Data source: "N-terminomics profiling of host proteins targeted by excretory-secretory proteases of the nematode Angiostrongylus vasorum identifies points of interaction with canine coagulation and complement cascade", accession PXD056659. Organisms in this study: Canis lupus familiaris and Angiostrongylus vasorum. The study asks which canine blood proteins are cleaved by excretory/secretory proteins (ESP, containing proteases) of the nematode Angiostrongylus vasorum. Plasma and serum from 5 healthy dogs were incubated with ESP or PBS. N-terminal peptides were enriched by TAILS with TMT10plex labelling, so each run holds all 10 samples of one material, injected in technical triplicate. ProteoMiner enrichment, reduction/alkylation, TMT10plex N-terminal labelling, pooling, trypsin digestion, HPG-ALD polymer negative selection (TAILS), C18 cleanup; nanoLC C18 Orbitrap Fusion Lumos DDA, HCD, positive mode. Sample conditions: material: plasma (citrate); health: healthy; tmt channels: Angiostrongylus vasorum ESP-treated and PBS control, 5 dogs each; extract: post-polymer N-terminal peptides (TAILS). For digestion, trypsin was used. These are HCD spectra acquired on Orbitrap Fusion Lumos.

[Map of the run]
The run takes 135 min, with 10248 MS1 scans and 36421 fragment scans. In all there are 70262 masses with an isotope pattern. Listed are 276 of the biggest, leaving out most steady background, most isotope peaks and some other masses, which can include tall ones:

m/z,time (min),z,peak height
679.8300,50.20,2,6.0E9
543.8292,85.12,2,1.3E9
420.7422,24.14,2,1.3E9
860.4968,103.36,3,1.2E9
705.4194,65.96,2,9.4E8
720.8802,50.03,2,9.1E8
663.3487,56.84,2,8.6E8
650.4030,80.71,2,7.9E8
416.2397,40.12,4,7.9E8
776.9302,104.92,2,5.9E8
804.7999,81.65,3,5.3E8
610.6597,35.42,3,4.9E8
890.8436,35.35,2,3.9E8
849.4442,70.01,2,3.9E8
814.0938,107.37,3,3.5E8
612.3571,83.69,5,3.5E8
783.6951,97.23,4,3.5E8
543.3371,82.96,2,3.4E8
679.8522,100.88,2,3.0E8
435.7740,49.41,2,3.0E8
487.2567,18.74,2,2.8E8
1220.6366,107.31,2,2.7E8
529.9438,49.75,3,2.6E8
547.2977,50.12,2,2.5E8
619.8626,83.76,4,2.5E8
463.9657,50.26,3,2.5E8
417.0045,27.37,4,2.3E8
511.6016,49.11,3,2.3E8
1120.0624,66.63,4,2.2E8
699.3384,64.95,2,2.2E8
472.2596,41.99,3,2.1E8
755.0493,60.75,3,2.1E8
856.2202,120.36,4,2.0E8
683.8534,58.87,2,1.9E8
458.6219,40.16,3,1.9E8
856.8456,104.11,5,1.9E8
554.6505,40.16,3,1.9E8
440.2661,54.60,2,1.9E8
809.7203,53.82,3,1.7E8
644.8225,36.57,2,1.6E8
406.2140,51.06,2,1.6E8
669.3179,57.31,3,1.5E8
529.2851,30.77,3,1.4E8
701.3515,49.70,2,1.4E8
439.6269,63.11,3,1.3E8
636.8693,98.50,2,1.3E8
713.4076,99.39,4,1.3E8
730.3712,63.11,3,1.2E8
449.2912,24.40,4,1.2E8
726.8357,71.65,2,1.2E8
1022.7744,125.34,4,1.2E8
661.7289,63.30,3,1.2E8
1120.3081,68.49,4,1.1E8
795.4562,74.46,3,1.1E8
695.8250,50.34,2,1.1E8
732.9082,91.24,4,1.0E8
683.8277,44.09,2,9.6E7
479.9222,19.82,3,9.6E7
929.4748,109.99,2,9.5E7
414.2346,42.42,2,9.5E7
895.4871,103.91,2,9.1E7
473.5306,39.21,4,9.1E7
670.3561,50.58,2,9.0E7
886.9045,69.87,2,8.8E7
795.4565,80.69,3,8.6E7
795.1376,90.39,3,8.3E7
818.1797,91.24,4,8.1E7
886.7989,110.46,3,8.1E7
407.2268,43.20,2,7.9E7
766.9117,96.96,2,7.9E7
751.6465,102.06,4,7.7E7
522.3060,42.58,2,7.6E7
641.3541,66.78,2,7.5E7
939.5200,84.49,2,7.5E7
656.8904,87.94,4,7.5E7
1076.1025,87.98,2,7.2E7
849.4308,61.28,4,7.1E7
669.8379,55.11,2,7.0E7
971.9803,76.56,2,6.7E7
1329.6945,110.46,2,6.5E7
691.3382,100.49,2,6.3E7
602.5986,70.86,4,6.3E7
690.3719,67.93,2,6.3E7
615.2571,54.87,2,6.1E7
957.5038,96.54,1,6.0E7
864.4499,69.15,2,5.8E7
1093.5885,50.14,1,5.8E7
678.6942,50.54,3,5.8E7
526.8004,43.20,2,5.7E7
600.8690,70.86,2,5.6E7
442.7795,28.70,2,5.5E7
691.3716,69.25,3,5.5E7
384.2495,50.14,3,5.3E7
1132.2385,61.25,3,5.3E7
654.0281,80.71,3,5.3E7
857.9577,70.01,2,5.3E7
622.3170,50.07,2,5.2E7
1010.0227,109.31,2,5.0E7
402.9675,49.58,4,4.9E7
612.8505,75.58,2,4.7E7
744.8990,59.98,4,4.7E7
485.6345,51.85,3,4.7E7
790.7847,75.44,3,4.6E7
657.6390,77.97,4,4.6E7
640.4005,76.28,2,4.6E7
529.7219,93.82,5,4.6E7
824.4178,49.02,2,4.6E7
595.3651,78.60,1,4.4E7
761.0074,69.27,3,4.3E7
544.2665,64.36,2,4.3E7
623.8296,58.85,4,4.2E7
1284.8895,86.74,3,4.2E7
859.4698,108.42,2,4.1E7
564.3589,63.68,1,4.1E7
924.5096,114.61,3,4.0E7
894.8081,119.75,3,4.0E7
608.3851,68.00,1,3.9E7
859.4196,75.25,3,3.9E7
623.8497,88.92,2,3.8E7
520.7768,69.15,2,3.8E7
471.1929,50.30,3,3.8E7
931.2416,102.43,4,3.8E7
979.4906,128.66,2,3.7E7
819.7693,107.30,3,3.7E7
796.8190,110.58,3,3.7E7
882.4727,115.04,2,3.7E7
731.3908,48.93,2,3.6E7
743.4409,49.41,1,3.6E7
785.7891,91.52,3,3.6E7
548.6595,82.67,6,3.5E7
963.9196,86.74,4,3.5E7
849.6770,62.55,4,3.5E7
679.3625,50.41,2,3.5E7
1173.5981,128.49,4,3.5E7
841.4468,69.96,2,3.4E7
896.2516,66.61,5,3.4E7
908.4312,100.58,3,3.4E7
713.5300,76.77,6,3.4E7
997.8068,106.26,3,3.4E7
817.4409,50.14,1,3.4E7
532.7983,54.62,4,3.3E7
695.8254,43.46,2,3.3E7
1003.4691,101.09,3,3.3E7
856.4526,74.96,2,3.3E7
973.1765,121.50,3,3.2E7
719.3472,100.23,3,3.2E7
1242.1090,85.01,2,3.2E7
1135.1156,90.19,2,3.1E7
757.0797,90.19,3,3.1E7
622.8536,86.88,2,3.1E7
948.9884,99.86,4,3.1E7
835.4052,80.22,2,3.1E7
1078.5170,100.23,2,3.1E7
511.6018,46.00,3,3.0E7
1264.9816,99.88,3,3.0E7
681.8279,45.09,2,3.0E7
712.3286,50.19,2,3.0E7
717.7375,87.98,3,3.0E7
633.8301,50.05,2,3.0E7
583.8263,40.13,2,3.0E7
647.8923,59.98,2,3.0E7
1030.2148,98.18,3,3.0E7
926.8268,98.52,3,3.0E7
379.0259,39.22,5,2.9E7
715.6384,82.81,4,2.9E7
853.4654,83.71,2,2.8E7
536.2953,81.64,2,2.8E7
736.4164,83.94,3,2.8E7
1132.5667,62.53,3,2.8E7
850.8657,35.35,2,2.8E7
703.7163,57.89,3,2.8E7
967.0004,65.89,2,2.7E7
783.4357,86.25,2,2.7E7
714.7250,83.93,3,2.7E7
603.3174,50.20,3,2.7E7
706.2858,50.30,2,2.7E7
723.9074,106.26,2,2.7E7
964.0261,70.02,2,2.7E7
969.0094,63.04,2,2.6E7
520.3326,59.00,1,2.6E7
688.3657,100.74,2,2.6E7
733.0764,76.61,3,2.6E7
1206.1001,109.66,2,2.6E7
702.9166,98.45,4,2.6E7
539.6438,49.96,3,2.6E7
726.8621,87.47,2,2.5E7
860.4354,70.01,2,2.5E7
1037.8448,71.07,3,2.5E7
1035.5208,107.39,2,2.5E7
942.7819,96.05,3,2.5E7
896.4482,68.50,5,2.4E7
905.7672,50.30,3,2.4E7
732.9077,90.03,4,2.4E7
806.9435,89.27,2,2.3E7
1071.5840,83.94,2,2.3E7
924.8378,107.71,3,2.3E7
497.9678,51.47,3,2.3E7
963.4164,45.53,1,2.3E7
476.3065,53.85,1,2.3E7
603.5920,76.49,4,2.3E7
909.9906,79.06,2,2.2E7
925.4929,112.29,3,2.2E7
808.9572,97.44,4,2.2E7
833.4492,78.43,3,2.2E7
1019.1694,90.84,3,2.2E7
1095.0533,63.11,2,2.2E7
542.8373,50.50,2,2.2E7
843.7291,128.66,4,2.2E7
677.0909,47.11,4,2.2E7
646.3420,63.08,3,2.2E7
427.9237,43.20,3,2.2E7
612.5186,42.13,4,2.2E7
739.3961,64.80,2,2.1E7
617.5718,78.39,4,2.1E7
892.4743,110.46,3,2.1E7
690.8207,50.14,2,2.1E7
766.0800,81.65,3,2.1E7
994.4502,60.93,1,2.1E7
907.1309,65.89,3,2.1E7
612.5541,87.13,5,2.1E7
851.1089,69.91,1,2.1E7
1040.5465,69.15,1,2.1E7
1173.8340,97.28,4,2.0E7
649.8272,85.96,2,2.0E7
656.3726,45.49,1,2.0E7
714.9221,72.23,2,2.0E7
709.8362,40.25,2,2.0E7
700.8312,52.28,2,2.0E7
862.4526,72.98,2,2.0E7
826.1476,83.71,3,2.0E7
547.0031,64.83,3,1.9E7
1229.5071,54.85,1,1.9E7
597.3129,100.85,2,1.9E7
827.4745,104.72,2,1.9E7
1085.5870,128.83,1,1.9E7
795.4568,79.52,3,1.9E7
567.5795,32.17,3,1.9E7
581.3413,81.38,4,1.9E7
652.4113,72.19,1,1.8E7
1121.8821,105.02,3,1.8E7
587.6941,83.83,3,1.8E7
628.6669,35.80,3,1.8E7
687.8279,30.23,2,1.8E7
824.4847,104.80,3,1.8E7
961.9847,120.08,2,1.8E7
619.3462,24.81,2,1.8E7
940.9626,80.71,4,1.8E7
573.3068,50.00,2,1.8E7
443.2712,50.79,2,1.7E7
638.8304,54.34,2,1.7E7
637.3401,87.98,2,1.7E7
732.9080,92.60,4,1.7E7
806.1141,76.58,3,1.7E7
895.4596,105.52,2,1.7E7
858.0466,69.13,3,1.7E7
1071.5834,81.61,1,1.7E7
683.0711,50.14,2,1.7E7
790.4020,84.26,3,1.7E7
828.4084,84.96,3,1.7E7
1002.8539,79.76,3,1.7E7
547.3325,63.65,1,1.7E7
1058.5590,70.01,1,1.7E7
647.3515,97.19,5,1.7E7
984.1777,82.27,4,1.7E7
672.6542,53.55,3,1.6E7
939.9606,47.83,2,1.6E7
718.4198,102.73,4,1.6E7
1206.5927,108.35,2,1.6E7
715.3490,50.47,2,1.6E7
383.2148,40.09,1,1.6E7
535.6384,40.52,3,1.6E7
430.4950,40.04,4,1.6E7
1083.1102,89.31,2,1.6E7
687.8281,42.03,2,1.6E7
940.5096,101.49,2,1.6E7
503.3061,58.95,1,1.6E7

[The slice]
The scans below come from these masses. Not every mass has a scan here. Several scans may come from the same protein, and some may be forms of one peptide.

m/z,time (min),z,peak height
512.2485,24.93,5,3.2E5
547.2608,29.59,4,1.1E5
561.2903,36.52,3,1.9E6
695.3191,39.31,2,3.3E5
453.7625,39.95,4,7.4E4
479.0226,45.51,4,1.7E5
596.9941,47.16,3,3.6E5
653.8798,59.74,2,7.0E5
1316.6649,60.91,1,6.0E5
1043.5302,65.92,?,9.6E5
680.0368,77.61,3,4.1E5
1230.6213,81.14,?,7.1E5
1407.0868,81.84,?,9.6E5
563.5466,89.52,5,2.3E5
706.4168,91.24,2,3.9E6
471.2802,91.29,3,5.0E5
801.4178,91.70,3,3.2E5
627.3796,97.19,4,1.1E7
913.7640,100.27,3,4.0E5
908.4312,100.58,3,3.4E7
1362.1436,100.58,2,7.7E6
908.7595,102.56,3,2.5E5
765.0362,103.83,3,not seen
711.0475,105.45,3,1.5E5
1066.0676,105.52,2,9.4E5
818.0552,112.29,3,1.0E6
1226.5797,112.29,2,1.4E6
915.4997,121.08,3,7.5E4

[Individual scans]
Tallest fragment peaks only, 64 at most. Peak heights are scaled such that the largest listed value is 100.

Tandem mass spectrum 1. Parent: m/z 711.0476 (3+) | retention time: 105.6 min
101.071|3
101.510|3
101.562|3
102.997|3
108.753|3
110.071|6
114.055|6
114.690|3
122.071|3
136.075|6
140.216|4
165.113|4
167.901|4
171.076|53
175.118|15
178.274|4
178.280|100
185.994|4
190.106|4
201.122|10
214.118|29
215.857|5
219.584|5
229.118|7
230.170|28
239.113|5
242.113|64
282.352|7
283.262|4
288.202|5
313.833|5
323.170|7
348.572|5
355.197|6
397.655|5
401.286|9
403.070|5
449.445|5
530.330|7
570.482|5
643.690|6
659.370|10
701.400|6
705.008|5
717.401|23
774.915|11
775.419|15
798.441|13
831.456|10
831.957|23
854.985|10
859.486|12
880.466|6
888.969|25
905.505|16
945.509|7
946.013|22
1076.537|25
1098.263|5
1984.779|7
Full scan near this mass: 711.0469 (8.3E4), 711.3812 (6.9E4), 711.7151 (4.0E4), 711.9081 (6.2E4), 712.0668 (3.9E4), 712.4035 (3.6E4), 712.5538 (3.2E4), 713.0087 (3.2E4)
Marked peaks: 114.055: b1 | 171.076: b2 | 175.118: y1 | 201.122: int. TV | 214.118: a3 | 229.118: int. LD | 230.170: intact tag | 242.113: b3 | 288.202: y2 | 355.197: b4 | 401.286: y3 | 530.330: y4 | 659.370: y5 | 701.400: int. DLDK[TMT6plex] | 717.401: y10 2+ | 774.915: y11 2+ | 775.419: y11 2+ M+1 | 831.456: y12 2+ | 859.486: y7 | 888.969: y13 2+ | 945.509: y14 2+ | 1076.537: y9
Best hit: [Acetyl]-AGALDLDK[TMT6plex]GC[Carbamidomethyl]TVEELLR - confident

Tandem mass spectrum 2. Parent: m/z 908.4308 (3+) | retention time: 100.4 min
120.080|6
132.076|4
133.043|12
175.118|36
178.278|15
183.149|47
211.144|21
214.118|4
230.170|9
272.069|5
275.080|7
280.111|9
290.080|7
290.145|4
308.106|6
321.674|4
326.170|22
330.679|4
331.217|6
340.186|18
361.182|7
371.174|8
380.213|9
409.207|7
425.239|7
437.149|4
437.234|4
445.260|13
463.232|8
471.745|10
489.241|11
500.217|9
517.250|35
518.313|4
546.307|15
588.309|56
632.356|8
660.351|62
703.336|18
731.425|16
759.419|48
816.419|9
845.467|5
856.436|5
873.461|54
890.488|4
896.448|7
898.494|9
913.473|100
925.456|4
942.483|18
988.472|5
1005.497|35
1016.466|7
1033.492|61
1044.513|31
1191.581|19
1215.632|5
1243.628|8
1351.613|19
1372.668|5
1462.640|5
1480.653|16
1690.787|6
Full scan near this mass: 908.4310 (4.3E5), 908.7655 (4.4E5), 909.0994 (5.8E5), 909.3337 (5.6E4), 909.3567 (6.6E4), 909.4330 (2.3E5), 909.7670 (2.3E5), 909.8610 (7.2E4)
Marked peaks: 120.080: Imm-F | 133.043: Imm-C(cam) | 175.118: y1 | 183.149: int. PI-CO | 211.144: int. PI | 214.118: int. NV | 230.170: intact tag | 272.069: int. EC[Carbamidomethyl]-H2O | 275.080: int. NC[Carbamidomethyl] | 280.111: int. C[Carbamidomethyl]F-CO | 290.080: int. EC[Carbamidomethyl] | 290.145: y2 | 308.106: int. C[Carbamidomethyl]F | 326.170: int. PLD | 331.217: b1 | 340.186: int. PIE | 361.182: y3 | 371.174: int. C[Carbamidomethyl]PI | 425.239: int. PLDV | 437.149: int. EC[Carbamidomethyl]F | 445.260: b2 | 489.241: y4 | 500.217: int. C[Carbamidomethyl]PIE | 518.313: a3 | 546.307: b3 | 588.309: y5 | 632.356: a4 | 660.351: b4 | 703.336: y6 | 731.425: a5 | 759.419: b5 | 816.419: y7 | 845.467: a6 | 856.436: b6-NH3 | 873.461: b6 | 896.448: y8-NH3 | 913.473: y8 | 1005.497: a7 | 1016.466: b7-NH3 | 1033.492: b7 | 1044.513: y9 | 1191.581: y10 | 1215.632: a9 | 1243.628: b9 | 1351.613: y11 | 1372.668: b10 | 1462.640: y12-H2O | 1480.653: y12 | 1690.787: y14
Best hit: [TMT6plex]-TNTNVNC[Carbamidomethyl]PIEC[Carbamidomethyl]FMPLDVQADR - confident

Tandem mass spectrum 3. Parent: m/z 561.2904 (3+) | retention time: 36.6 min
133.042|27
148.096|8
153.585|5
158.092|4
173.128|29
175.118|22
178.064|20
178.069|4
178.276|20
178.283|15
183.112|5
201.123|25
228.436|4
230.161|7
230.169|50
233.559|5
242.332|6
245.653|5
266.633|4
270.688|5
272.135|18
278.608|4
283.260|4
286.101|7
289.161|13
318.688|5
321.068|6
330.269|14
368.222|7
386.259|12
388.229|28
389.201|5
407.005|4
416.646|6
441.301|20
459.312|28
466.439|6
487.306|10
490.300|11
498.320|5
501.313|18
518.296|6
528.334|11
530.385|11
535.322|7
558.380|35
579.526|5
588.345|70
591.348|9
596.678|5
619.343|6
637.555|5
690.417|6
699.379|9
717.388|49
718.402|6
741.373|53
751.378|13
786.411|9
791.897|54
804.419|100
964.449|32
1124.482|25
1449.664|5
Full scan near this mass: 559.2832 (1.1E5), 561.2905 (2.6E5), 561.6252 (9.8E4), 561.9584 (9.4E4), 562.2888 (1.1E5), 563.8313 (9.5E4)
Marked peaks: 133.042: Imm-C(cam) | 158.092: y1-NH3 | 173.128: a2 | 175.118: y1 | 183.112: b2-H2O | 201.123: b2 | 230.169: intact tag | 270.688: b3-H2O 2+ | 272.135: y2-NH3 | 289.161: y2 | 321.068: int. C[Carbamidomethyl]C[Carbamidomethyl] | 388.229: y3 | 441.301: int. TK[TMT6plex]-H2O | 459.312: int. TK[TMT6plex] | 490.300: int. K[TMT6plex]C[Carbamidomethyl]-CO | 501.313: y4 | 518.296: int. K[TMT6plex]C[Carbamidomethyl] | 530.385: a3 | 558.380: b3 | 588.345: y5 | 619.343: int. TK[TMT6plex]C[Carbamidomethyl] | 699.379: y6-H2O | 717.388: y6 | 741.373: y10 2+ | 786.411: y7-H2O | 791.897: y11 2+ | 804.419: y7 | 964.449: y8 | 1124.482: y9
Best hit: VTK[TMT6plex]C[Carbamidomethyl]C[Carbamidomethyl]SESLVNR - confident

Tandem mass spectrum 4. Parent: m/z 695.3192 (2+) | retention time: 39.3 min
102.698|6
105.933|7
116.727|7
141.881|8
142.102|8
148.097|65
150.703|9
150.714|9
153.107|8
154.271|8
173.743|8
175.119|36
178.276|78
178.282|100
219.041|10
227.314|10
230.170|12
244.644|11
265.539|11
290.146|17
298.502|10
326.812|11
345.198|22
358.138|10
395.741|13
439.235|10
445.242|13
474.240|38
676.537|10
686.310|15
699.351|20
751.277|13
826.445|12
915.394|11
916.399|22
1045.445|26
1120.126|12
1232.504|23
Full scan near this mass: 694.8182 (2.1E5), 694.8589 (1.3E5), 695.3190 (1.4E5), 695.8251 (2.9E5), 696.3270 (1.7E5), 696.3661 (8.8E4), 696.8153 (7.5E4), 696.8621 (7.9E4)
Marked peaks: 175.119: y1 | 230.170: intact tag | 345.198: b1 | 439.235: y3 | 686.310: p-H2O 2+ | 1045.445: y8
Best hit: [TMT6plex]-DSC[Carbamidomethyl]FDPYTR - unlikely

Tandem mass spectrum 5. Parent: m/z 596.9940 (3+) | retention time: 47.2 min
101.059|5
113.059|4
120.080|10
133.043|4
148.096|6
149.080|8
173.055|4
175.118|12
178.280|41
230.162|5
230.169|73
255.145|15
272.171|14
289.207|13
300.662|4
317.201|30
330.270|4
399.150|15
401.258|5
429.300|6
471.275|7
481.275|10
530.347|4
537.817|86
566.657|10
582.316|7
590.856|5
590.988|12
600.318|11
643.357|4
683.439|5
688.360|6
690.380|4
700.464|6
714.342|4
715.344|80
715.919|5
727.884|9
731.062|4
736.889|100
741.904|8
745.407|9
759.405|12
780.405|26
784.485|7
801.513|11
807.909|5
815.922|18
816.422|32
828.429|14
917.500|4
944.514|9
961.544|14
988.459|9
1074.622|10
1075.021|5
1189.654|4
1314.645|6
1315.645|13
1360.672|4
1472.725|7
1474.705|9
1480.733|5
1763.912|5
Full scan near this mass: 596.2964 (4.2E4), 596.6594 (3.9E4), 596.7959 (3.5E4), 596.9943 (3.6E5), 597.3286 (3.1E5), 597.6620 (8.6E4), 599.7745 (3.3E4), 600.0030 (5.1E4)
Marked peaks: 133.043: Imm-C(cam) | 175.118: y1 | 230.169: intact tag | 255.145: y2-NH3 | 272.171: y2 | 289.207: a1 | 317.201: b1 | 399.150: int. PGED | 401.258: y5 2+ | 429.300: int. AK[TMT6plex] | 471.275: b3 | 481.275: y6 2+ | 530.347: int. TAK[TMT6plex] | 537.817: y7 2+ | 590.988: p-H2O 3+ | 600.318: b4 | 683.439: y4-NH3 | 688.360: y10 2+ | 690.380: int. C[Carbamidomethyl]TAK[TMT6plex] | 700.464: y4 | 715.344: b5 | 727.884: y11-H2O 2+ | 736.889: y11 2+ | 759.405: b10 2+ | 784.485: y5-NH3 | 801.513: y5 | 828.429: b6 | 944.514: y6-NH3 | 961.544: y6 | 988.459: b7 | 1074.622: y7 | 1189.654: y8
Best hit: [TMT6plex]-SPGEDIC[Carbamidomethyl]TAK[TMT6plex]PR - confident

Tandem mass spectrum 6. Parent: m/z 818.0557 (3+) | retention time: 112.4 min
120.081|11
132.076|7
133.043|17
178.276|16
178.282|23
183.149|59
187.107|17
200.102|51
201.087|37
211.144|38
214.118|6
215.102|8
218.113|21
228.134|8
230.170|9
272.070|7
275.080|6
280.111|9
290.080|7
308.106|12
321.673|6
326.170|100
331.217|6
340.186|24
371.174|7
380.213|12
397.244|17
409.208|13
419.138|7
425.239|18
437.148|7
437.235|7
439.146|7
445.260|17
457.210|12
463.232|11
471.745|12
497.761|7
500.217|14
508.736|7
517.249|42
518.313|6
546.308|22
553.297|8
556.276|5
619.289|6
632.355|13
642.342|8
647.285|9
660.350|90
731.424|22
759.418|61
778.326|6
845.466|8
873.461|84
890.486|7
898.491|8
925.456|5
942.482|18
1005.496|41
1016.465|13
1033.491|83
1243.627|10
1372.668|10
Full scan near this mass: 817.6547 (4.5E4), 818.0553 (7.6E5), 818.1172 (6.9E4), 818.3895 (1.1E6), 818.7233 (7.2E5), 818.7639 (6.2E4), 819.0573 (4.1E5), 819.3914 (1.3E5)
Relative to scan 2, the neutral mass is about 271.13 Da lighter. Recurring here: that scan's b2, b3, b4, b5, b6, b7, b9 and b10. Moved by the same mass: scan 2's y4 to 218.113 (y2 here), y8 to 642.342 (y6 here).
Marked peaks: 120.081: Imm-F | 133.043: Imm-C(cam) | 200.102: y2-H2O | 201.087: y2-NH3 | 218.113: y2 | 230.170: intact tag | 326.170: int. PLD | 331.217: b1 | 340.186: int. PIE | 371.174: int. C[Carbamidomethyl]PI | 419.138: int. EC[Carbamidomethyl]F-H2O | 425.239: int. PLDV | 437.148: int. EC[Carbamidomethyl]F | 439.146: int. C[Carbamidomethyl]FM | 445.260: b2 | 457.210: int. MPLD | 500.217: int. C[Carbamidomethyl]PIE | 518.313: a3 | 546.308: b3 | 553.297: int. PLDVQ | 632.355: a4 | 642.342: y6 | 647.285: int. PIEC[Carbamidomethyl]F | 660.350: b4 | 731.424: a5 | 759.418: b5 | 778.326: int. PIEC[Carbamidomethyl]FM | 845.466: a6 | 873.461: b6 | 1005.496: a7 | 1016.465: b7-NH3 | 1033.491: b7 | 1243.627: b9 | 1372.668: b10
Best hit: [TMT6plex]-TNTNVNC[Carbamidomethyl]PIEC[Carbamidomethyl]FMPLDVQA - confident

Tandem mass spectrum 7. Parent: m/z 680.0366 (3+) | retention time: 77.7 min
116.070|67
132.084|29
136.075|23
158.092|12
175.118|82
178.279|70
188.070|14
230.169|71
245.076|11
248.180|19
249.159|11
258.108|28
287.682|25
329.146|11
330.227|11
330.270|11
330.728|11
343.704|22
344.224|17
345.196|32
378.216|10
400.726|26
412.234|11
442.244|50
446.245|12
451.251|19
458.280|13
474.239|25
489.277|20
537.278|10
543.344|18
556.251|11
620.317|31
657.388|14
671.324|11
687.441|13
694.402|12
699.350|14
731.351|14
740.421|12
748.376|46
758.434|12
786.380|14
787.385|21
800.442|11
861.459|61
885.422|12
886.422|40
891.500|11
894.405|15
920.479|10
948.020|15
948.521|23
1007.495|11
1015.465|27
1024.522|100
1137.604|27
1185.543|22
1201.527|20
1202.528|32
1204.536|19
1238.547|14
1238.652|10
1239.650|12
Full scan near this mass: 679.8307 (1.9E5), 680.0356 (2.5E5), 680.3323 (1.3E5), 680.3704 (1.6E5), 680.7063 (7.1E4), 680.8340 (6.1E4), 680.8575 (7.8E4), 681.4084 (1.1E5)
Marked peaks: 136.075: Imm-Y | 158.092: y1-NH3 | 175.118: y1 | 230.169: intact tag | 329.146: b3 | 343.704: b4 2+ | 400.726: b5 2+ | 442.244: b6-H2O 2+ | 451.251: b6 2+ | 489.277: y4 | 620.317: y5 | 731.351: y6-NH3 | 748.376: y6 | 800.442: b5 | 861.459: y7 | 1007.495: y8-NH3 | 1024.522: y8 | 1137.604: y9 | 1238.652: y10 | 1239.650: y10 M+1
Best hit: DNVK[TMT6plex]NTLYLQMNSLR - confident

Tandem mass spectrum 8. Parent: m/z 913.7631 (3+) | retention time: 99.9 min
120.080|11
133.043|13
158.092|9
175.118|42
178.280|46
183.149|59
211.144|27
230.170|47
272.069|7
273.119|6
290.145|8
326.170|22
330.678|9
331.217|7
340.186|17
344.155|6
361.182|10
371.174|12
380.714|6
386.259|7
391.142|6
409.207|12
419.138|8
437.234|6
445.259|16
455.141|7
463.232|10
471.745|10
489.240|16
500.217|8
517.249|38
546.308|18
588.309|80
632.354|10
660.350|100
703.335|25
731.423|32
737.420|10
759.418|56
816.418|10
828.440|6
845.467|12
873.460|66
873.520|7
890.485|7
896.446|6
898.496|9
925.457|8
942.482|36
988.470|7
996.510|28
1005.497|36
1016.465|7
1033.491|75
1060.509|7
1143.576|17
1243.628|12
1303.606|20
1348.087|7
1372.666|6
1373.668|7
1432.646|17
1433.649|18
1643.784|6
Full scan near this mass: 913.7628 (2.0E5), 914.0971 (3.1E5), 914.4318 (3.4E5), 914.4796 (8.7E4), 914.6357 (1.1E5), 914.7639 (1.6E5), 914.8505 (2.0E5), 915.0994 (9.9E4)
Relative to scan 2, the neutral mass is about 16.00 Da heavier. The peaks in common include scan 2's b10, y1, y2, y3, y4, y5, y6 and y7. Shifted by that mass: scan 2's y9 to 1060.509.
Marked peaks: 120.080: Imm-F | 133.043: Imm-C(cam) | 158.092: y1-NH3 | 175.118: y1 | 183.149: int. PI-CO | 211.144: int. PI | 230.170: intact tag | 273.119: y2-NH3 | 290.145: y2 | 326.170: int. PLD | 331.217: b1 | 340.186: int. PIE | 344.155: y3-NH3 | 361.182: y3 | 371.174: int. C[Carbamidomethyl]PI | 445.259: b2 | 455.141: int. C[Carbamidomethyl]FM[Oxidation] | 489.240: y4 | 500.217: int. C[Carbamidomethyl]PIE | 546.308: b3 | 588.309: y5 | 632.354: a4 | 660.350: b4 | 703.335: y6 | 731.423: a5 | 759.418: b5 | 816.418: y7 | 845.467: a6 | 873.460: b6 | 896.446: y8-NH3 | 996.510: y9-CH4SO | 1005.497: a7 | 1016.465: b7-NH3 | 1033.491: b7 | 1060.509: y9 | 1143.576: y10-CH4SO | 1243.628: b9 | 1303.606: y11-CH4SO | 1372.666: b10 | 1373.668: b10 M+1 | 1432.646: y12-CH4SO | 1433.649: y12-CH4SO M+1
Best hit: [TMT6plex]-TNTNVNC[Carbamidomethyl]PIEC[Carbamidomethyl]FM[Oxidation]PLDVQADR - confident

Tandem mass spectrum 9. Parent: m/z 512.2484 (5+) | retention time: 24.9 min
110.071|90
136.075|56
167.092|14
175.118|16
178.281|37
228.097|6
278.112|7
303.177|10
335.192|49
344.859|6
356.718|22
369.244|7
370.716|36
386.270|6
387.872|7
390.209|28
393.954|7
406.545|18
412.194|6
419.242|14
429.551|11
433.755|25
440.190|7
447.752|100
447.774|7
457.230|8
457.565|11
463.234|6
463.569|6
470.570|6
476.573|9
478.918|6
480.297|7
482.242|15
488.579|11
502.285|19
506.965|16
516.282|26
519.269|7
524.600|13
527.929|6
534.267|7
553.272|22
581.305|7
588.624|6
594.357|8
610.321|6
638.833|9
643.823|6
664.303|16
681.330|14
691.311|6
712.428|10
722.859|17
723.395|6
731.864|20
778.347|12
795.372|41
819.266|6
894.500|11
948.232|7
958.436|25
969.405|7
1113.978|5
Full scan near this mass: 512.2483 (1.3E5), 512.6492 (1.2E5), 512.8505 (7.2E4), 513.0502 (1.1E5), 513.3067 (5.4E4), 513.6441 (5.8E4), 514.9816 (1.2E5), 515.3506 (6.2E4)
Marked peaks: 110.071: Imm-H | 136.075: Imm-Y | 175.118: y1 | 278.112: int. YN | 303.177: y2 | 370.716: b5 2+ | 386.270: b1 | 390.209: y3 | 406.545: b10 3+ | 419.242: b6 2+ | 447.752: b7 2+ | 516.282: b8 2+ | 553.272: y4 | 594.357: b4-NH3 | 643.823: b11-H2O 2+ | 664.303: y5-NH3 | 681.330: y5 | 722.859: b13-H2O 2+ | 723.395: b5-NH3 | 731.864: b13 2+ | 778.347: y6-NH3 | 795.372: y6 | 894.500: b7 | 958.436: y7
Best hit: [TMT6plex]-RPGAEPGHEGSTGHYNQYSQR - confident

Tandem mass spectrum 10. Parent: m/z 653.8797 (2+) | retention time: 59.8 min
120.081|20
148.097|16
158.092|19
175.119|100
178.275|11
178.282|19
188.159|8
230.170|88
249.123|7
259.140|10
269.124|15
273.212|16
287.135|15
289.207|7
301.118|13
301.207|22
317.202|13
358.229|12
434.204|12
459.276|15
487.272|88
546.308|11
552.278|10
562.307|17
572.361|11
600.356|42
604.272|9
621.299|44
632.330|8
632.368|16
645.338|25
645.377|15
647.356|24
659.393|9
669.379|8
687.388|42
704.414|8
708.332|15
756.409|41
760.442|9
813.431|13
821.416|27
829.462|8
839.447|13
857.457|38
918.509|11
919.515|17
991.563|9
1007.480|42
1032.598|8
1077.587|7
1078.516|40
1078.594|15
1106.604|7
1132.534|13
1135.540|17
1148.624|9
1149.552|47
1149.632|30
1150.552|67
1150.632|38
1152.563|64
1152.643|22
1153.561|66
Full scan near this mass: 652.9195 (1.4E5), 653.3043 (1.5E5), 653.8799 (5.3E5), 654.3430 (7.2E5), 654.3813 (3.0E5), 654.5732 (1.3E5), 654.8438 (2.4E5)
Marked peaks: 158.092: y1-NH3 | 175.119: y1 | 230.170: intact tag | 259.140: y2-NH3 | 289.207: a1 | 317.202: b1 | 487.272: y10-NH3 2+ | 546.308: b4 | 647.356: b5 | 760.442: b6 | 918.509: b8 | 919.515: y9
Best hit: [TMT6plex]-SASATLTGLTR - confident

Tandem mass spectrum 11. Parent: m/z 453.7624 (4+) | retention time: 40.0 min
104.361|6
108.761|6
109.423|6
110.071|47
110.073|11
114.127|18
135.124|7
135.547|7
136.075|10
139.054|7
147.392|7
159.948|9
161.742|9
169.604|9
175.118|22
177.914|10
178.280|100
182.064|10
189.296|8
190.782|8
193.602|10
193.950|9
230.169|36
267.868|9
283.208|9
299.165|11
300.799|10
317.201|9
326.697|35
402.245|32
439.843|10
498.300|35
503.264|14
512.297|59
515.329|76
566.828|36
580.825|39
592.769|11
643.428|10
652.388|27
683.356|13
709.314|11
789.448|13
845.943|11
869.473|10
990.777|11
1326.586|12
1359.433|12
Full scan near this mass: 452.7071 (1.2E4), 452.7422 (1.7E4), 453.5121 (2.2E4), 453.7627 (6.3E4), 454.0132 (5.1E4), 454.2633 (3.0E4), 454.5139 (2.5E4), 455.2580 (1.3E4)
Marked peaks: 110.071: Imm-H | 136.075: Imm-Y | 175.118: y1 | 230.169: intact tag | 317.201: b1 | 326.697: y5 2+ | 402.245: y3 | 498.300: y4-NH3 | 503.264: b3 | 512.297: b5 2+ | 515.329: y4 | 580.825: b6 2+ | 652.388: y5 | 789.448: y6
Best hit: [TMT6plex]-SEGYK[TMT6plex]HHLNLR - confident

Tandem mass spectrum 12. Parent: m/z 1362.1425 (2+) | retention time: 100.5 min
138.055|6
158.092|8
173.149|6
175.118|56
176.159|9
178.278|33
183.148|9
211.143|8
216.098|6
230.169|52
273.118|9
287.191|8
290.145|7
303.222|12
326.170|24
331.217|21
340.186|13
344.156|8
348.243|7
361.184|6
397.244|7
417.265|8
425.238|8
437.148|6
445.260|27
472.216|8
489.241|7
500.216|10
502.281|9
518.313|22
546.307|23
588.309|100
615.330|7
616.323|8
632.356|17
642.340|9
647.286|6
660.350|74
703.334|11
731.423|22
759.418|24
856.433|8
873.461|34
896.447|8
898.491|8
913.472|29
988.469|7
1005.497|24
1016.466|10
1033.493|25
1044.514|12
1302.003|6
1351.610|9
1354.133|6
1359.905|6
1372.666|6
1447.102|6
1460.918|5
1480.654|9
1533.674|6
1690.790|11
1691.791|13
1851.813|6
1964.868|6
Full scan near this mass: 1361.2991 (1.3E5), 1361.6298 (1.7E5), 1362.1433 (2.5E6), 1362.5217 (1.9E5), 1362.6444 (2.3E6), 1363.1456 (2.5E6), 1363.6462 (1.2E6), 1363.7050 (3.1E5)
Same neutral mass as scan 2, in a different charge state and at about the same time. Recurring here: that scan's y4, y5, y6, y8, y9, y11, y12 and y14.
Marked peaks: 158.092: y1-NH3 | 175.118: y1 | 183.148: int. PI-CO | 211.143: int. PI | 216.098: int. NT | 230.169: intact tag | 273.118: y2-NH3 | 290.145: y2 | 303.222: a1 | 326.170: int. PLD | 331.217: b1 | 340.186: int. PIE | 344.156: y3-NH3 | 361.184: y3 | 417.265: a2 | 425.238: int. PLDV | 437.148: int. EC[Carbamidomethyl]F | 445.260: b2 | 472.216: y4-NH3 | 489.241: y4 | 500.216: int. C[Carbamidomethyl]PIE | 518.313: a3 | 546.307: b3 | 588.309: y5 | 632.356: a4 | 642.340: b4-H2O | 647.286: int. PIEC[Carbamidomethyl]F | 660.350: b4 | 703.334: y6 | 731.423: a5 | 759.418: b5 | 856.433: b6-NH3 | 873.461: b6 | 896.447: y8-NH3 | 913.472: y8 | 1005.497: a7 | 1016.466: b7-NH3 | 1033.493: b7 | 1044.514: y9 | 1351.610: y11 | 1372.666: b10 | 1480.654: y12 | 1690.790: y14 | 1691.791: y14 M+1 | 1964.868: y16
Best hit: [TMT6plex]-TNTNVNC[Carbamidomethyl]PIEC[Carbamidomethyl]FMPLDVQADR - confident

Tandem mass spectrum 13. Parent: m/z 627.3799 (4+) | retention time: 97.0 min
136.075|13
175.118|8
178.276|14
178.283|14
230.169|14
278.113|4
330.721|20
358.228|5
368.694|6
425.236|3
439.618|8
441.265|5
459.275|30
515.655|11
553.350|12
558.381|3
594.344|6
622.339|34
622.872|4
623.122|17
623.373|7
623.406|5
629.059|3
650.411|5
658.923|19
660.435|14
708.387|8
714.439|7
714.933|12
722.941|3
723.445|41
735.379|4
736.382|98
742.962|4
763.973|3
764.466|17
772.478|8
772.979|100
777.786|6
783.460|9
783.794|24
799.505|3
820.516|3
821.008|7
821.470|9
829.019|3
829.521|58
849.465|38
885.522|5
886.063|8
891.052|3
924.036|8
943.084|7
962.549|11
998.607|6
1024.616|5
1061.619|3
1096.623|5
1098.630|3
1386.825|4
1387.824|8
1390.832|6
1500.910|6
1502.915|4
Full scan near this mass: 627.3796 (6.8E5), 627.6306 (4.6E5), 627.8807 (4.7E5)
Marked peaks: 136.075: Imm-Y | 175.118: y1 | 230.169: intact tag | 278.113: int. YN | 330.721: y3 2+ | 358.228: b2 | 439.618: y7 3+ | 441.265: b3-H2O | 459.275: b3 | 515.655: y9 3+ | 553.350: y10 3+ | 594.344: a4 | 622.339: b4 | 622.872: p-H2O 4+ | 623.122: p-NH3 4+ | 623.373: p-NH3 4+ M+1 | 623.406: y6 2+ | 629.059: y12 3+ | 650.411: y7-NH3 2+ | 658.923: y7 2+ | 660.435: y3 | 708.387: a5 | 714.439: y8-H2O 2+ | 714.933: y8-NH3 2+ | 723.445: y8 2+ | 736.382: b5 | 763.973: y9-H2O 2+ | 764.466: y9-NH3 2+ | 772.979: y9 2+ | 820.516: y10-H2O 2+ | 821.008: y10-NH3 2+ | 821.470: a6 | 829.521: y10 2+ | 849.465: b6 | 886.063: y11 2+ | 924.036: b13 2+ | 943.084: y12 2+ | 962.549: b7 | 1024.616: y13 2+ | 1061.619: b8
Best hit: [TMT6plex]-GATYNIIVEALK[TMT6plex]DQK[TMT6plex]R - confident

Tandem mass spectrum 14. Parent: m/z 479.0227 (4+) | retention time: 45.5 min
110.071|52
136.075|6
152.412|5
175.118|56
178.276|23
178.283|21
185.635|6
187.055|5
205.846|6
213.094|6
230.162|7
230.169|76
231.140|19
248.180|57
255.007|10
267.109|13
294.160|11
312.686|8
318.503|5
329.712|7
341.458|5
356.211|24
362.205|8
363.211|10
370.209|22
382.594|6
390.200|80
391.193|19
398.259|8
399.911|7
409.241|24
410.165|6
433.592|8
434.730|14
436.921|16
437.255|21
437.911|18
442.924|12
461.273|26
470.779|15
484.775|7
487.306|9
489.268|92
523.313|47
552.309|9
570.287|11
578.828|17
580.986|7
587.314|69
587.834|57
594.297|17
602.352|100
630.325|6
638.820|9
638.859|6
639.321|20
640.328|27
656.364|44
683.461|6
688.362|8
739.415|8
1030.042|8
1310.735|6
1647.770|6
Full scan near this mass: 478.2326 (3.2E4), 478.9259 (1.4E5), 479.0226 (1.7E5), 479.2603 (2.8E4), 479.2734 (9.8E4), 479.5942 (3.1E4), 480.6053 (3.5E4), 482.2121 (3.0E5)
Marked peaks: 110.071: Imm-H | 175.118: y1 | 230.169: intact tag | 267.109: int. HE | 294.160: y5 2+ | 362.205: a1 | 370.209: b4 2+ | 390.200: b1 | 391.193: y3 | 409.241: b6 3+ | 434.730: b5 2+ | 437.911: y9 3+ | 442.924: b7 3+ | 461.273: a2 | 487.306: int. EK[TMT6plex] | 489.268: b2 | 523.313: y7 2+ | 570.287: y5-NH3 | 578.828: y8-H2O 2+ | 587.314: y5 | 587.834: y8 2+ | 602.352: b3 | 656.364: y9 2+ | 688.362: y6 | 739.415: b4
Best hit: [TMT6plex]-C[Carbamidomethyl]VLHEK[TMT6plex]TPVSER - confident

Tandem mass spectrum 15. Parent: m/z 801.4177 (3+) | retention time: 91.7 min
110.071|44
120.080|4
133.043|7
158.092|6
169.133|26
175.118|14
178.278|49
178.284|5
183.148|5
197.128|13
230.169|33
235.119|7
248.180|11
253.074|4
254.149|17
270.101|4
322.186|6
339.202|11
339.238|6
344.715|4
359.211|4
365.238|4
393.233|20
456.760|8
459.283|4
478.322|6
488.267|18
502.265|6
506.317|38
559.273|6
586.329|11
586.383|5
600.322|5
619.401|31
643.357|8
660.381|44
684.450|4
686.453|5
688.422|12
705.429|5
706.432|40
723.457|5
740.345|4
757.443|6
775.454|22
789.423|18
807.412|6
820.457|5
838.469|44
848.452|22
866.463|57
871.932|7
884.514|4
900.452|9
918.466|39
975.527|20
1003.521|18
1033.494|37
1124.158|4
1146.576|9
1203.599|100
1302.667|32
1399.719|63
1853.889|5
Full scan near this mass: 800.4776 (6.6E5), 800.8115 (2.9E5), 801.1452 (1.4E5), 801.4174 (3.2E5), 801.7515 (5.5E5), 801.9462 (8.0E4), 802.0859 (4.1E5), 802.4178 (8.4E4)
Marked peaks: 110.071: Imm-H | 120.080: Imm-F | 133.043: Imm-C(cam) | 158.092: y1-NH3 | 169.133: int. PV-CO | 175.118: y1 | 197.128: int. PV | 230.169: intact tag | 235.119: int. HP | 254.149: int. PVG | 322.186: y2 | 339.202: int. PLQ | 365.238: a1 | 393.233: b1 | 478.322: a2 | 502.265: b6 2+ | 506.317: b2 | 600.322: b8 2+ | 619.401: b3 | 643.357: y5-NH3 | 660.381: y5 | 688.422: b4-H2O | 706.432: b4 | 789.423: y6 | 807.412: b12 2+ | 838.469: a5 | 848.452: b5-H2O | 866.463: b5 | 871.932: b13 2+ | 900.452: y7-H2O | 918.466: y7 | 975.527: a6 | 1003.521: b6 | 1033.494: y8 | 1146.576: y9 | 1203.599: y10 | 1302.667: y11 | 1399.719: y12
Best hit: [TMT6plex]-YIISC[Carbamidomethyl]HPVGIDEEPLQFR - confident

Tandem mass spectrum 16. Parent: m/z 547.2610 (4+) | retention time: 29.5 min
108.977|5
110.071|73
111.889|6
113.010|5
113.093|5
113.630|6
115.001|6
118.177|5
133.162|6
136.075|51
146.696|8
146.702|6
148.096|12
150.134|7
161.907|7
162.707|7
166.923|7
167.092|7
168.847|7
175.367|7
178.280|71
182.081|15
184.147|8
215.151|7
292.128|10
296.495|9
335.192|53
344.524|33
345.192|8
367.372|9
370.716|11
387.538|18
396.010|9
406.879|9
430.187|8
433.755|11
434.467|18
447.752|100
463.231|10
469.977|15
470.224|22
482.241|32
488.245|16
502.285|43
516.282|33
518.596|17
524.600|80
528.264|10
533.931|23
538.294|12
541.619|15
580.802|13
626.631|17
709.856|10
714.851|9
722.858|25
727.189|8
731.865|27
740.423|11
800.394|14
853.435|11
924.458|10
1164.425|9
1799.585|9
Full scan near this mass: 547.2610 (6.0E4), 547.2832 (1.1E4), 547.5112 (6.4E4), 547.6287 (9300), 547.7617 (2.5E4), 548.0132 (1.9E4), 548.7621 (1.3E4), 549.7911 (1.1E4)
Compared with scan 9, this peptide measures about 371.19 Da lighter. The peaks in common include that scan's b5 2+, b7 2+, b8 2+ and b13 2+. Moved by the same mass: that scan's y4 to 182.081 (y1 here).
Marked peaks: 110.071: Imm-H | 136.075: Imm-Y | 182.081: y1 | 292.128: y2-H2O | 344.524: b8 3+ | 370.716: b5 2+ | 387.538: b9 3+ | 447.752: b7 2+ | 488.245: b13 3+ | 516.282: b8 2+ | 533.931: b14 3+ | 580.802: b9 2+ | 722.858: b13-H2O 2+ | 731.865: b13 2+ | 740.423: b5 | 800.394: b14 2+
Best hit: [TMT6plex]-RPGAEPGHEGSTGHYNQY - likely

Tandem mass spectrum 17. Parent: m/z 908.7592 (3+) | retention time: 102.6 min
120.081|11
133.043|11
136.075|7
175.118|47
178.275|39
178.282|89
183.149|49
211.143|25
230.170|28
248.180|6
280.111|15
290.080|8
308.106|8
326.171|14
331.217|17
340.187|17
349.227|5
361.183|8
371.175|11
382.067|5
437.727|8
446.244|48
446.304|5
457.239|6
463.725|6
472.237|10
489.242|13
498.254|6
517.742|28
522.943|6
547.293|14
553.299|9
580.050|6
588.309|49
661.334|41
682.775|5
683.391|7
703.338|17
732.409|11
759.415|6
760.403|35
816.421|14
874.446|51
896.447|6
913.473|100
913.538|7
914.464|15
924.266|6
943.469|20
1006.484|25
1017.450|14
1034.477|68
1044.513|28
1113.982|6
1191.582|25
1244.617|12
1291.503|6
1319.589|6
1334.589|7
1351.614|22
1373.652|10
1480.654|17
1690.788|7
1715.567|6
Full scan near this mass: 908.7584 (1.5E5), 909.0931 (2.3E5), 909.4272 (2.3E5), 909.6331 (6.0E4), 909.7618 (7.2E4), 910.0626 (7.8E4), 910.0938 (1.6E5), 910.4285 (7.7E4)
Against scan 2, this peptide measures about 0.99 Da heavier. Recurring here: scan 2's y6, y7, y8, y9, y10, y11, y12 and y14. Moved by the same mass: that scan's b2 to 446.244, b3 to 547.293, b4 to 661.334, b5 to 760.403, b6 to 874.446.
Marked peaks: 120.081: Imm-F | 133.043: Imm-C(cam) | 175.118: y1 | 183.149: int. PI-CO | 211.143: int. PI | 230.170: intact tag | 280.111: int. C[Carbamidomethyl]F-CO | 290.080: int. EC[Carbamidomethyl] | 308.106: int. C[Carbamidomethyl]F | 326.171: int. PLD | 331.217: b1 | 340.187: int. PIE | 361.183: y3 | 371.175: int. C[Carbamidomethyl]PI | 446.244: b2 | 457.239: y8 2+ | 489.242: y4 | 547.293: b3 | 553.299: int. PLDVQ | 588.309: y5 | 661.334: b4 | 703.338: y6 | 732.409: a5 | 760.403: b5 | 816.421: y7 | 874.446: b6 | 896.447: y8-NH3 | 913.473: y8 | 1006.484: a7 | 1017.450: b7-NH3 | 1034.477: b7 | 1044.513: y9 | 1191.582: y10 | 1244.617: b9 | 1334.589: y11-NH3 | 1351.614: y11 | 1373.652: b10 | 1480.654: y12 | 1690.788: y14
Best hit: [TMT6plex]-TN[Deamidated]TNVNC[Carbamidomethyl]PIEC[Carbamidomethyl]FMPLDVQADR - confident

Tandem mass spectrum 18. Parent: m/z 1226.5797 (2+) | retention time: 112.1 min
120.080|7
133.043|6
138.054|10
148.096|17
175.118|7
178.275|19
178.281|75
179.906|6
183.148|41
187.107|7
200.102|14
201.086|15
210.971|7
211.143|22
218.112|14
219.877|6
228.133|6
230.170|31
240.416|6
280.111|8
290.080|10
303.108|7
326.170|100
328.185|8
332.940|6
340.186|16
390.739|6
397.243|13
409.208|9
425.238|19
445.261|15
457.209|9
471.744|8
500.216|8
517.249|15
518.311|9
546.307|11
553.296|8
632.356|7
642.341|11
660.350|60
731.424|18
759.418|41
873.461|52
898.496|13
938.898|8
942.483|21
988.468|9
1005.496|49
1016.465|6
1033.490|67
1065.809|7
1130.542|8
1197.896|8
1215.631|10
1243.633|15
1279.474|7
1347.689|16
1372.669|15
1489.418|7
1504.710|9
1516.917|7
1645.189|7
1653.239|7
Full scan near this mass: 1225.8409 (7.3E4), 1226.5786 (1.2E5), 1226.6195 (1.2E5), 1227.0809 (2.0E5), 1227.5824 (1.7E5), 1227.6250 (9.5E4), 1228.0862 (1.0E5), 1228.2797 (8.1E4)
Same neutral mass as scan 6, in a different charge state and at about the same time. Shared peaks include that scan's b4, b5, b6, b7, b9, b10, y2 and y6.
Marked peaks: 120.080: Imm-F | 133.043: Imm-C(cam) | 200.102: y2-H2O | 201.086: y2-NH3 | 218.112: y2 | 230.170: intact tag | 326.170: int. PLD | 328.185: int. LDV | 340.186: int. PIE | 425.238: int. PLDV | 445.261: b2 | 457.209: int. MPLD | 500.216: int. C[Carbamidomethyl]PIE | 518.311: a3 | 546.307: b3 | 553.296: int. PLDVQ | 632.356: a4 | 642.341: y6 | 660.350: b4 | 731.424: a5 | 759.418: b5 | 873.461: b6 | 1005.496: a7 | 1016.465: b7-NH3 | 1033.490: b7 | 1130.542: b8 | 1215.631: a9 | 1243.633: b9 | 1372.669: b10
Best hit: [TMT6plex]-TNTNVNC[Carbamidomethyl]PIEC[Carbamidomethyl]FMPLDVQA - confident

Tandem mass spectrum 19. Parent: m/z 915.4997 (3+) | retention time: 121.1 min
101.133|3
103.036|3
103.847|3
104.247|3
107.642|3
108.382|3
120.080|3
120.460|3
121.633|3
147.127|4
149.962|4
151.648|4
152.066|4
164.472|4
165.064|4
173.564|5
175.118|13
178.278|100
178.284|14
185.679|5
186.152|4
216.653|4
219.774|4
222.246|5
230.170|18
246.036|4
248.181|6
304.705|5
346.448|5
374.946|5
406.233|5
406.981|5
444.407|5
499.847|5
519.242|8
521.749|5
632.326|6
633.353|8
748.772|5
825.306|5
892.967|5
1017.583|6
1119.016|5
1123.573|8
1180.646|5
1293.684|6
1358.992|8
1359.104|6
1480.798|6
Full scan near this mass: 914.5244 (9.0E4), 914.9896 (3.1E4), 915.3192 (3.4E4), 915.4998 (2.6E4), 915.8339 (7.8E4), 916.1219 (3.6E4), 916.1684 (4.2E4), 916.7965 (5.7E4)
Marked peaks: 120.080: Imm-F | 175.118: y1 | 230.170: intact tag | 519.242: b2 | 632.326: b3 | 633.353: b6 2+ | 892.967: b11 2+ | 1017.583: y9 | 1180.646: y10
Best hit: [TMT6plex]-C[Carbamidomethyl]ELFEK[TMT6plex]LGEYGFQNALLVR - probable

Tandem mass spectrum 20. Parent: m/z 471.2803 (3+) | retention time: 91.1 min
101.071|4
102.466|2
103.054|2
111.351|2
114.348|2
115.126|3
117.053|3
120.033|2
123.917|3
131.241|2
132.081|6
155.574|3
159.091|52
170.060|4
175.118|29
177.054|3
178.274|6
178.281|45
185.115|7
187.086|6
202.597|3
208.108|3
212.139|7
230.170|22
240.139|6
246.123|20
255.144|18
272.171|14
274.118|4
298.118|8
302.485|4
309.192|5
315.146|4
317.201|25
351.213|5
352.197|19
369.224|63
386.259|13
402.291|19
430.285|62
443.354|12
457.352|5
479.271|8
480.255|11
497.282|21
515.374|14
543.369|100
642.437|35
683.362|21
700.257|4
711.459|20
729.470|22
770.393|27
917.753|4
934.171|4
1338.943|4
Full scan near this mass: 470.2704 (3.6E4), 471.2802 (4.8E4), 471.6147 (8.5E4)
Marked peaks: 101.071: Imm-Q | 159.091: Imm-W | 175.118: y1 | 185.115: y3 2+ | 230.170: intact tag | 246.123: int. SW-CO | 255.144: y2-NH3 | 272.171: y2 | 274.118: int. SW | 315.146: int. WQ | 317.201: b1 | 351.213: y3-H2O | 352.197: y3-NH3 | 369.224: y3 | 402.291: a2 | 430.285: b2 | 479.271: y4-H2O | 480.255: y4-NH3 | 497.282: y4 | 515.374: a3 | 543.369: b3 | 642.437: b4 | 683.362: y5 | 711.459: b5-H2O | 729.470: b5 | 770.393: y6
Best hit: [TMT6plex]-SLLVSWQPPR - confident

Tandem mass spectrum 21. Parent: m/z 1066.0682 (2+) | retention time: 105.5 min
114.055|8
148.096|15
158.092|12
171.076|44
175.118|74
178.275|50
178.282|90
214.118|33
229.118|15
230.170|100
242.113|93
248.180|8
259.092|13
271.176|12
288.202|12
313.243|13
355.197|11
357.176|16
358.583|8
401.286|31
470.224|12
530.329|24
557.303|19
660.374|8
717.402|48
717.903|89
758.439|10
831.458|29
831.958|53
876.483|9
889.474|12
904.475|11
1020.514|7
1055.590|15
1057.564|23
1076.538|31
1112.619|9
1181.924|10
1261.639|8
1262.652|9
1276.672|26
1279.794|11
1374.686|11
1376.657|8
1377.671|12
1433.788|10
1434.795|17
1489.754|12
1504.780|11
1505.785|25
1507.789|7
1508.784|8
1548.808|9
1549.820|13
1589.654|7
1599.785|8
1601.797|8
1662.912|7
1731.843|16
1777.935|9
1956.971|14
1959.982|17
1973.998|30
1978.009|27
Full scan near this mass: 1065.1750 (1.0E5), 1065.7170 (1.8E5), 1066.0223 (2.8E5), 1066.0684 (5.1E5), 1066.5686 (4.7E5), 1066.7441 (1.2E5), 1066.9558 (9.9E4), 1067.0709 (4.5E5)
The same neutral mass as scan 1, in a different charge state and at about the same time. The peaks in common include that scan's b4, y1, y2, y3, y4, y9, y10 2+ and y12 2+.
Marked peaks: 114.055: b1 | 158.092: y1-NH3 | 171.076: b2 | 175.118: y1 | 214.118: a3 | 230.170: intact tag | 242.113: b3 | 271.176: y2-NH3 | 288.202: y2 | 355.197: b4 | 357.176: int. GALD | 401.286: y3 | 470.224: b5 | 530.329: y4 | 717.402: y10 2+ | 758.439: y6 | 831.458: y12 2+ | 831.958: y12 2+ M+1 | 1055.590: b8 | 1076.538: y9 | 1112.619: b9 | 1433.788: y10 | 1434.795: y10 M+1 | 1548.808: y11 | 1549.820: y11 M+1 | 1601.797: b13
Best hit: [Acetyl]-AGALDLDK[TMT6plex]GC[Carbamidomethyl]TVEELLR - confident

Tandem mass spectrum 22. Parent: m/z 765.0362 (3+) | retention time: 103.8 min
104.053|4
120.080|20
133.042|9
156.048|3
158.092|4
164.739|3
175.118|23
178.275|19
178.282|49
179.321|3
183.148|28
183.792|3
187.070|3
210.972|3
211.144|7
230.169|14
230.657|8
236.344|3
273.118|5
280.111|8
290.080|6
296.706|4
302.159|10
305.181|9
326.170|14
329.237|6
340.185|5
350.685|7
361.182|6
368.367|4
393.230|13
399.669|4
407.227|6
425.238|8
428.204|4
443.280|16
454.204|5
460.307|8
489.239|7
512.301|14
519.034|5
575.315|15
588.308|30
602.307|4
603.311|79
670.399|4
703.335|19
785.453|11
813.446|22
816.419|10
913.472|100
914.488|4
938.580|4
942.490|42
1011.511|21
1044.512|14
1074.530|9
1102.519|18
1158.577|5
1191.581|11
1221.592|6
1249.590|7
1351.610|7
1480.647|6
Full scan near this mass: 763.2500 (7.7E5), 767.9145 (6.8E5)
Relative to scan 12, this peptide measures about 430.18 Da lighter. Shared peaks include scan 12's y3, y4, y5, y6, y8, y9, y11 and y12. Shifted by that mass: scan 12's b5 to 329.237 (b1 here), b6 to 443.280 (b2 here), b7 to 603.311 (b3 here), b10 to 942.490 (b6 here).
Marked peaks: 104.053: Imm-M | 120.080: Imm-F | 133.042: Imm-C(cam) | 158.092: y1-NH3 | 175.118: y1 | 183.148: int. PI-CO | 187.070: int. AD | 211.144: int. PI | 230.169: intact tag | 273.118: y2-NH3 | 290.080: int. EC[Carbamidomethyl] | 326.170: int. PLD | 329.237: b1 | 340.185: int. PIE | 361.182: y3 | 425.238: int. PLDV | 443.280: b2 | 489.239: y4 | 575.315: a3 | 588.308: y5 | 603.311: b3 | 703.335: y6 | 785.453: a5 | 813.446: b5 | 816.419: y7 | 913.472: y8 | 914.488: a6 | 942.490: b6 | 1044.512: y9 | 1074.530: a7 | 1102.519: b7 | 1191.581: y10 | 1221.592: a8 | 1249.590: b8 | 1351.610: y11 | 1480.647: y12
Best hit: [TMT6plex]-VNC[Carbamidomethyl]PIEC[Carbamidomethyl]FMPLDVQADR - confident

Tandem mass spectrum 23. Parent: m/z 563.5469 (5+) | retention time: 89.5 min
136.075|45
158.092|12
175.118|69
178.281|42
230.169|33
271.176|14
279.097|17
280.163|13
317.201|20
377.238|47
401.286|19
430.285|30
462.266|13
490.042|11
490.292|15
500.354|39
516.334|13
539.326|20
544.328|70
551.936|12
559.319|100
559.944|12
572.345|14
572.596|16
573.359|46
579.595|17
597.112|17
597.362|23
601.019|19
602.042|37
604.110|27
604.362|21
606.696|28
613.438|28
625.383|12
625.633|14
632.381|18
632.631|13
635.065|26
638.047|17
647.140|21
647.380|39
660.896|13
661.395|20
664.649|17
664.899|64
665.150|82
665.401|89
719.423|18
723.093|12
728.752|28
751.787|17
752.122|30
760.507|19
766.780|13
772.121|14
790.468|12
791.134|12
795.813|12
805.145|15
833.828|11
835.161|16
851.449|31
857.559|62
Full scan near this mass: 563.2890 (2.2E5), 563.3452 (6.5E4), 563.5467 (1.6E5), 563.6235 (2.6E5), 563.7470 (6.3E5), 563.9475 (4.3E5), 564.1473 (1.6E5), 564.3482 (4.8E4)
Marked peaks: 158.092: y1-NH3 | 175.118: y1 | 230.169: intact tag | 271.176: y2-NH3 | 317.201: b1 | 401.286: y3 | 430.285: b2 | 500.354: y4 | 516.334: a3 | 539.326: b10 3+ | 544.328: b3 | 559.944: p-H2O 5+ | 601.019: b12 3+ | 602.042: y13 3+ | 613.438: y5 | 635.065: y14 3+ | 760.507: y6 | 772.121: b16 3+ | 805.145: b17 3+ | 857.559: y7
Best hit: [TMT6plex]-SLNPNRVTFK[TMT6plex]ANRPFLVLIR - confident

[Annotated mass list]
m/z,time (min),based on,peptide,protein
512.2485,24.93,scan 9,[TMT6plex]-RPGAEPGHEGSTGHYNQYSQR,FN1
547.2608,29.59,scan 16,[TMT6plex]-RPGAEPGHEGSTGHYNQY (uncertain),"FN1, if the peptide is right"
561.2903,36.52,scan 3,VTK[TMT6plex]C[Carbamidomethyl]C[Carbamidomethyl]SESLVNR,ALB
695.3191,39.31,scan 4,[TMT6plex]-DSC[Carbamidomethyl]FDPYTR (only a guess),"FN1, if the peptide is right"
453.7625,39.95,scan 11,[TMT6plex]-SEGYK[TMT6plex]HHLNLR,Vitellogenin domain-containing protein (A0A0K0CZE1)
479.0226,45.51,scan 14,[TMT6plex]-C[Carbamidomethyl]VLHEK[TMT6plex]TPVSER,ALB
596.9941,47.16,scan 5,[TMT6plex]-SPGEDIC[Carbamidomethyl]TAK[TMT6plex]PR,Antithrombin-III (A0A8C0M2D1)
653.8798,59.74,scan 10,[TMT6plex]-SASATLTGLTR,FN1
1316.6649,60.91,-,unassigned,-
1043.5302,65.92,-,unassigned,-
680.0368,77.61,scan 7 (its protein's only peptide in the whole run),DNVK[TMT6plex]NTLYLQMNSLR,Ig-like domain-containing protein (A0A8C0S706) (rests on one peptide)
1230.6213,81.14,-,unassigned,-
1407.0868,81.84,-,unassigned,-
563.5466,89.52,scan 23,[TMT6plex]-SLNPNRVTFK[TMT6plex]ANRPFLVLIR,Antithrombin-III (A0A8C0M2D1)
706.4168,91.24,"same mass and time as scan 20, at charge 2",[TMT6plex]-SLLVSWQPPR,FN1
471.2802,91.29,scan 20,[TMT6plex]-SLLVSWQPPR,FN1
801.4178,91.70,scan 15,[TMT6plex]-YIISC[Carbamidomethyl]HPVGIDEEPLQFR,FN1
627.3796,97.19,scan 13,[TMT6plex]-GATYNIIVEALK[TMT6plex]DQK[TMT6plex]R,FN1
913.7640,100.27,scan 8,[TMT6plex]-TNTNVNC[Carbamidomethyl]PIEC[Carbamidomethyl]FM[Oxidation]PLDVQADR,FN1
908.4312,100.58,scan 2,[TMT6plex]-TNTNVNC[Carbamidomethyl]PIEC[Carbamidomethyl]FMPLDVQADR,FN1
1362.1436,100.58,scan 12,[TMT6plex]-TNTNVNC[Carbamidomethyl]PIEC[Carbamidomethyl]FMPLDVQADR,FN1
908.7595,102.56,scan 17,[TMT6plex]-TN[Deamidated]TNVNC[Carbamidomethyl]PIEC[Carbamidomethyl]FMPLDVQADR,FN1
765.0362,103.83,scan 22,[TMT6plex]-VNC[Carbamidomethyl]PIEC[Carbamidomethyl]FMPLDVQADR,FN1
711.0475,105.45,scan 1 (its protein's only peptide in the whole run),[Acetyl]-AGALDLDK[TMT6plex]GC[Carbamidomethyl]TVEELLR,RASGRP2 (rests on one peptide)
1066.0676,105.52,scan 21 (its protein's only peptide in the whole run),[Acetyl]-AGALDLDK[TMT6plex]GC[Carbamidomethyl]TVEELLR,RASGRP2 (rests on one peptide)
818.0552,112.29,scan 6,[TMT6plex]-TNTNVNC[Carbamidomethyl]PIEC[Carbamidomethyl]FMPLDVQA,FN1
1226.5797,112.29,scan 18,[TMT6plex]-TNTNVNC[Carbamidomethyl]PIEC[Carbamidomethyl]FMPLDVQA,FN1
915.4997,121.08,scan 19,[TMT6plex]-C[Carbamidomethyl]ELFEK[TMT6plex]LGEYGFQNALLVR,ALB

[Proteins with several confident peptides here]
- Scans 2, 6, 8, 9, 10, 12, 13, 15, 17, 18, 20 and 22: 8 peptides of Fibronectin (FN1, Q28275, Canis lupus). These scans cover residues 1872-1881, 1966-1983, 1988-2014, 2158-2178 and 2183-2203 of its 2208 residues. Scans 4 and 16 may belong here too.
- Scans 3, 14 and 19: 3 peptides of Albumin (ALB, P49822, Canis lupus). These scans cover residues 416-434 and 485-508 of its 608 residues.
- Scans 5 and 23: 2 peptides of Antithrombin-III (A0A8C0M2D1, Canis lupus). These scans cover residues 1191-1202 and 1583-1602 of its 1621 residues.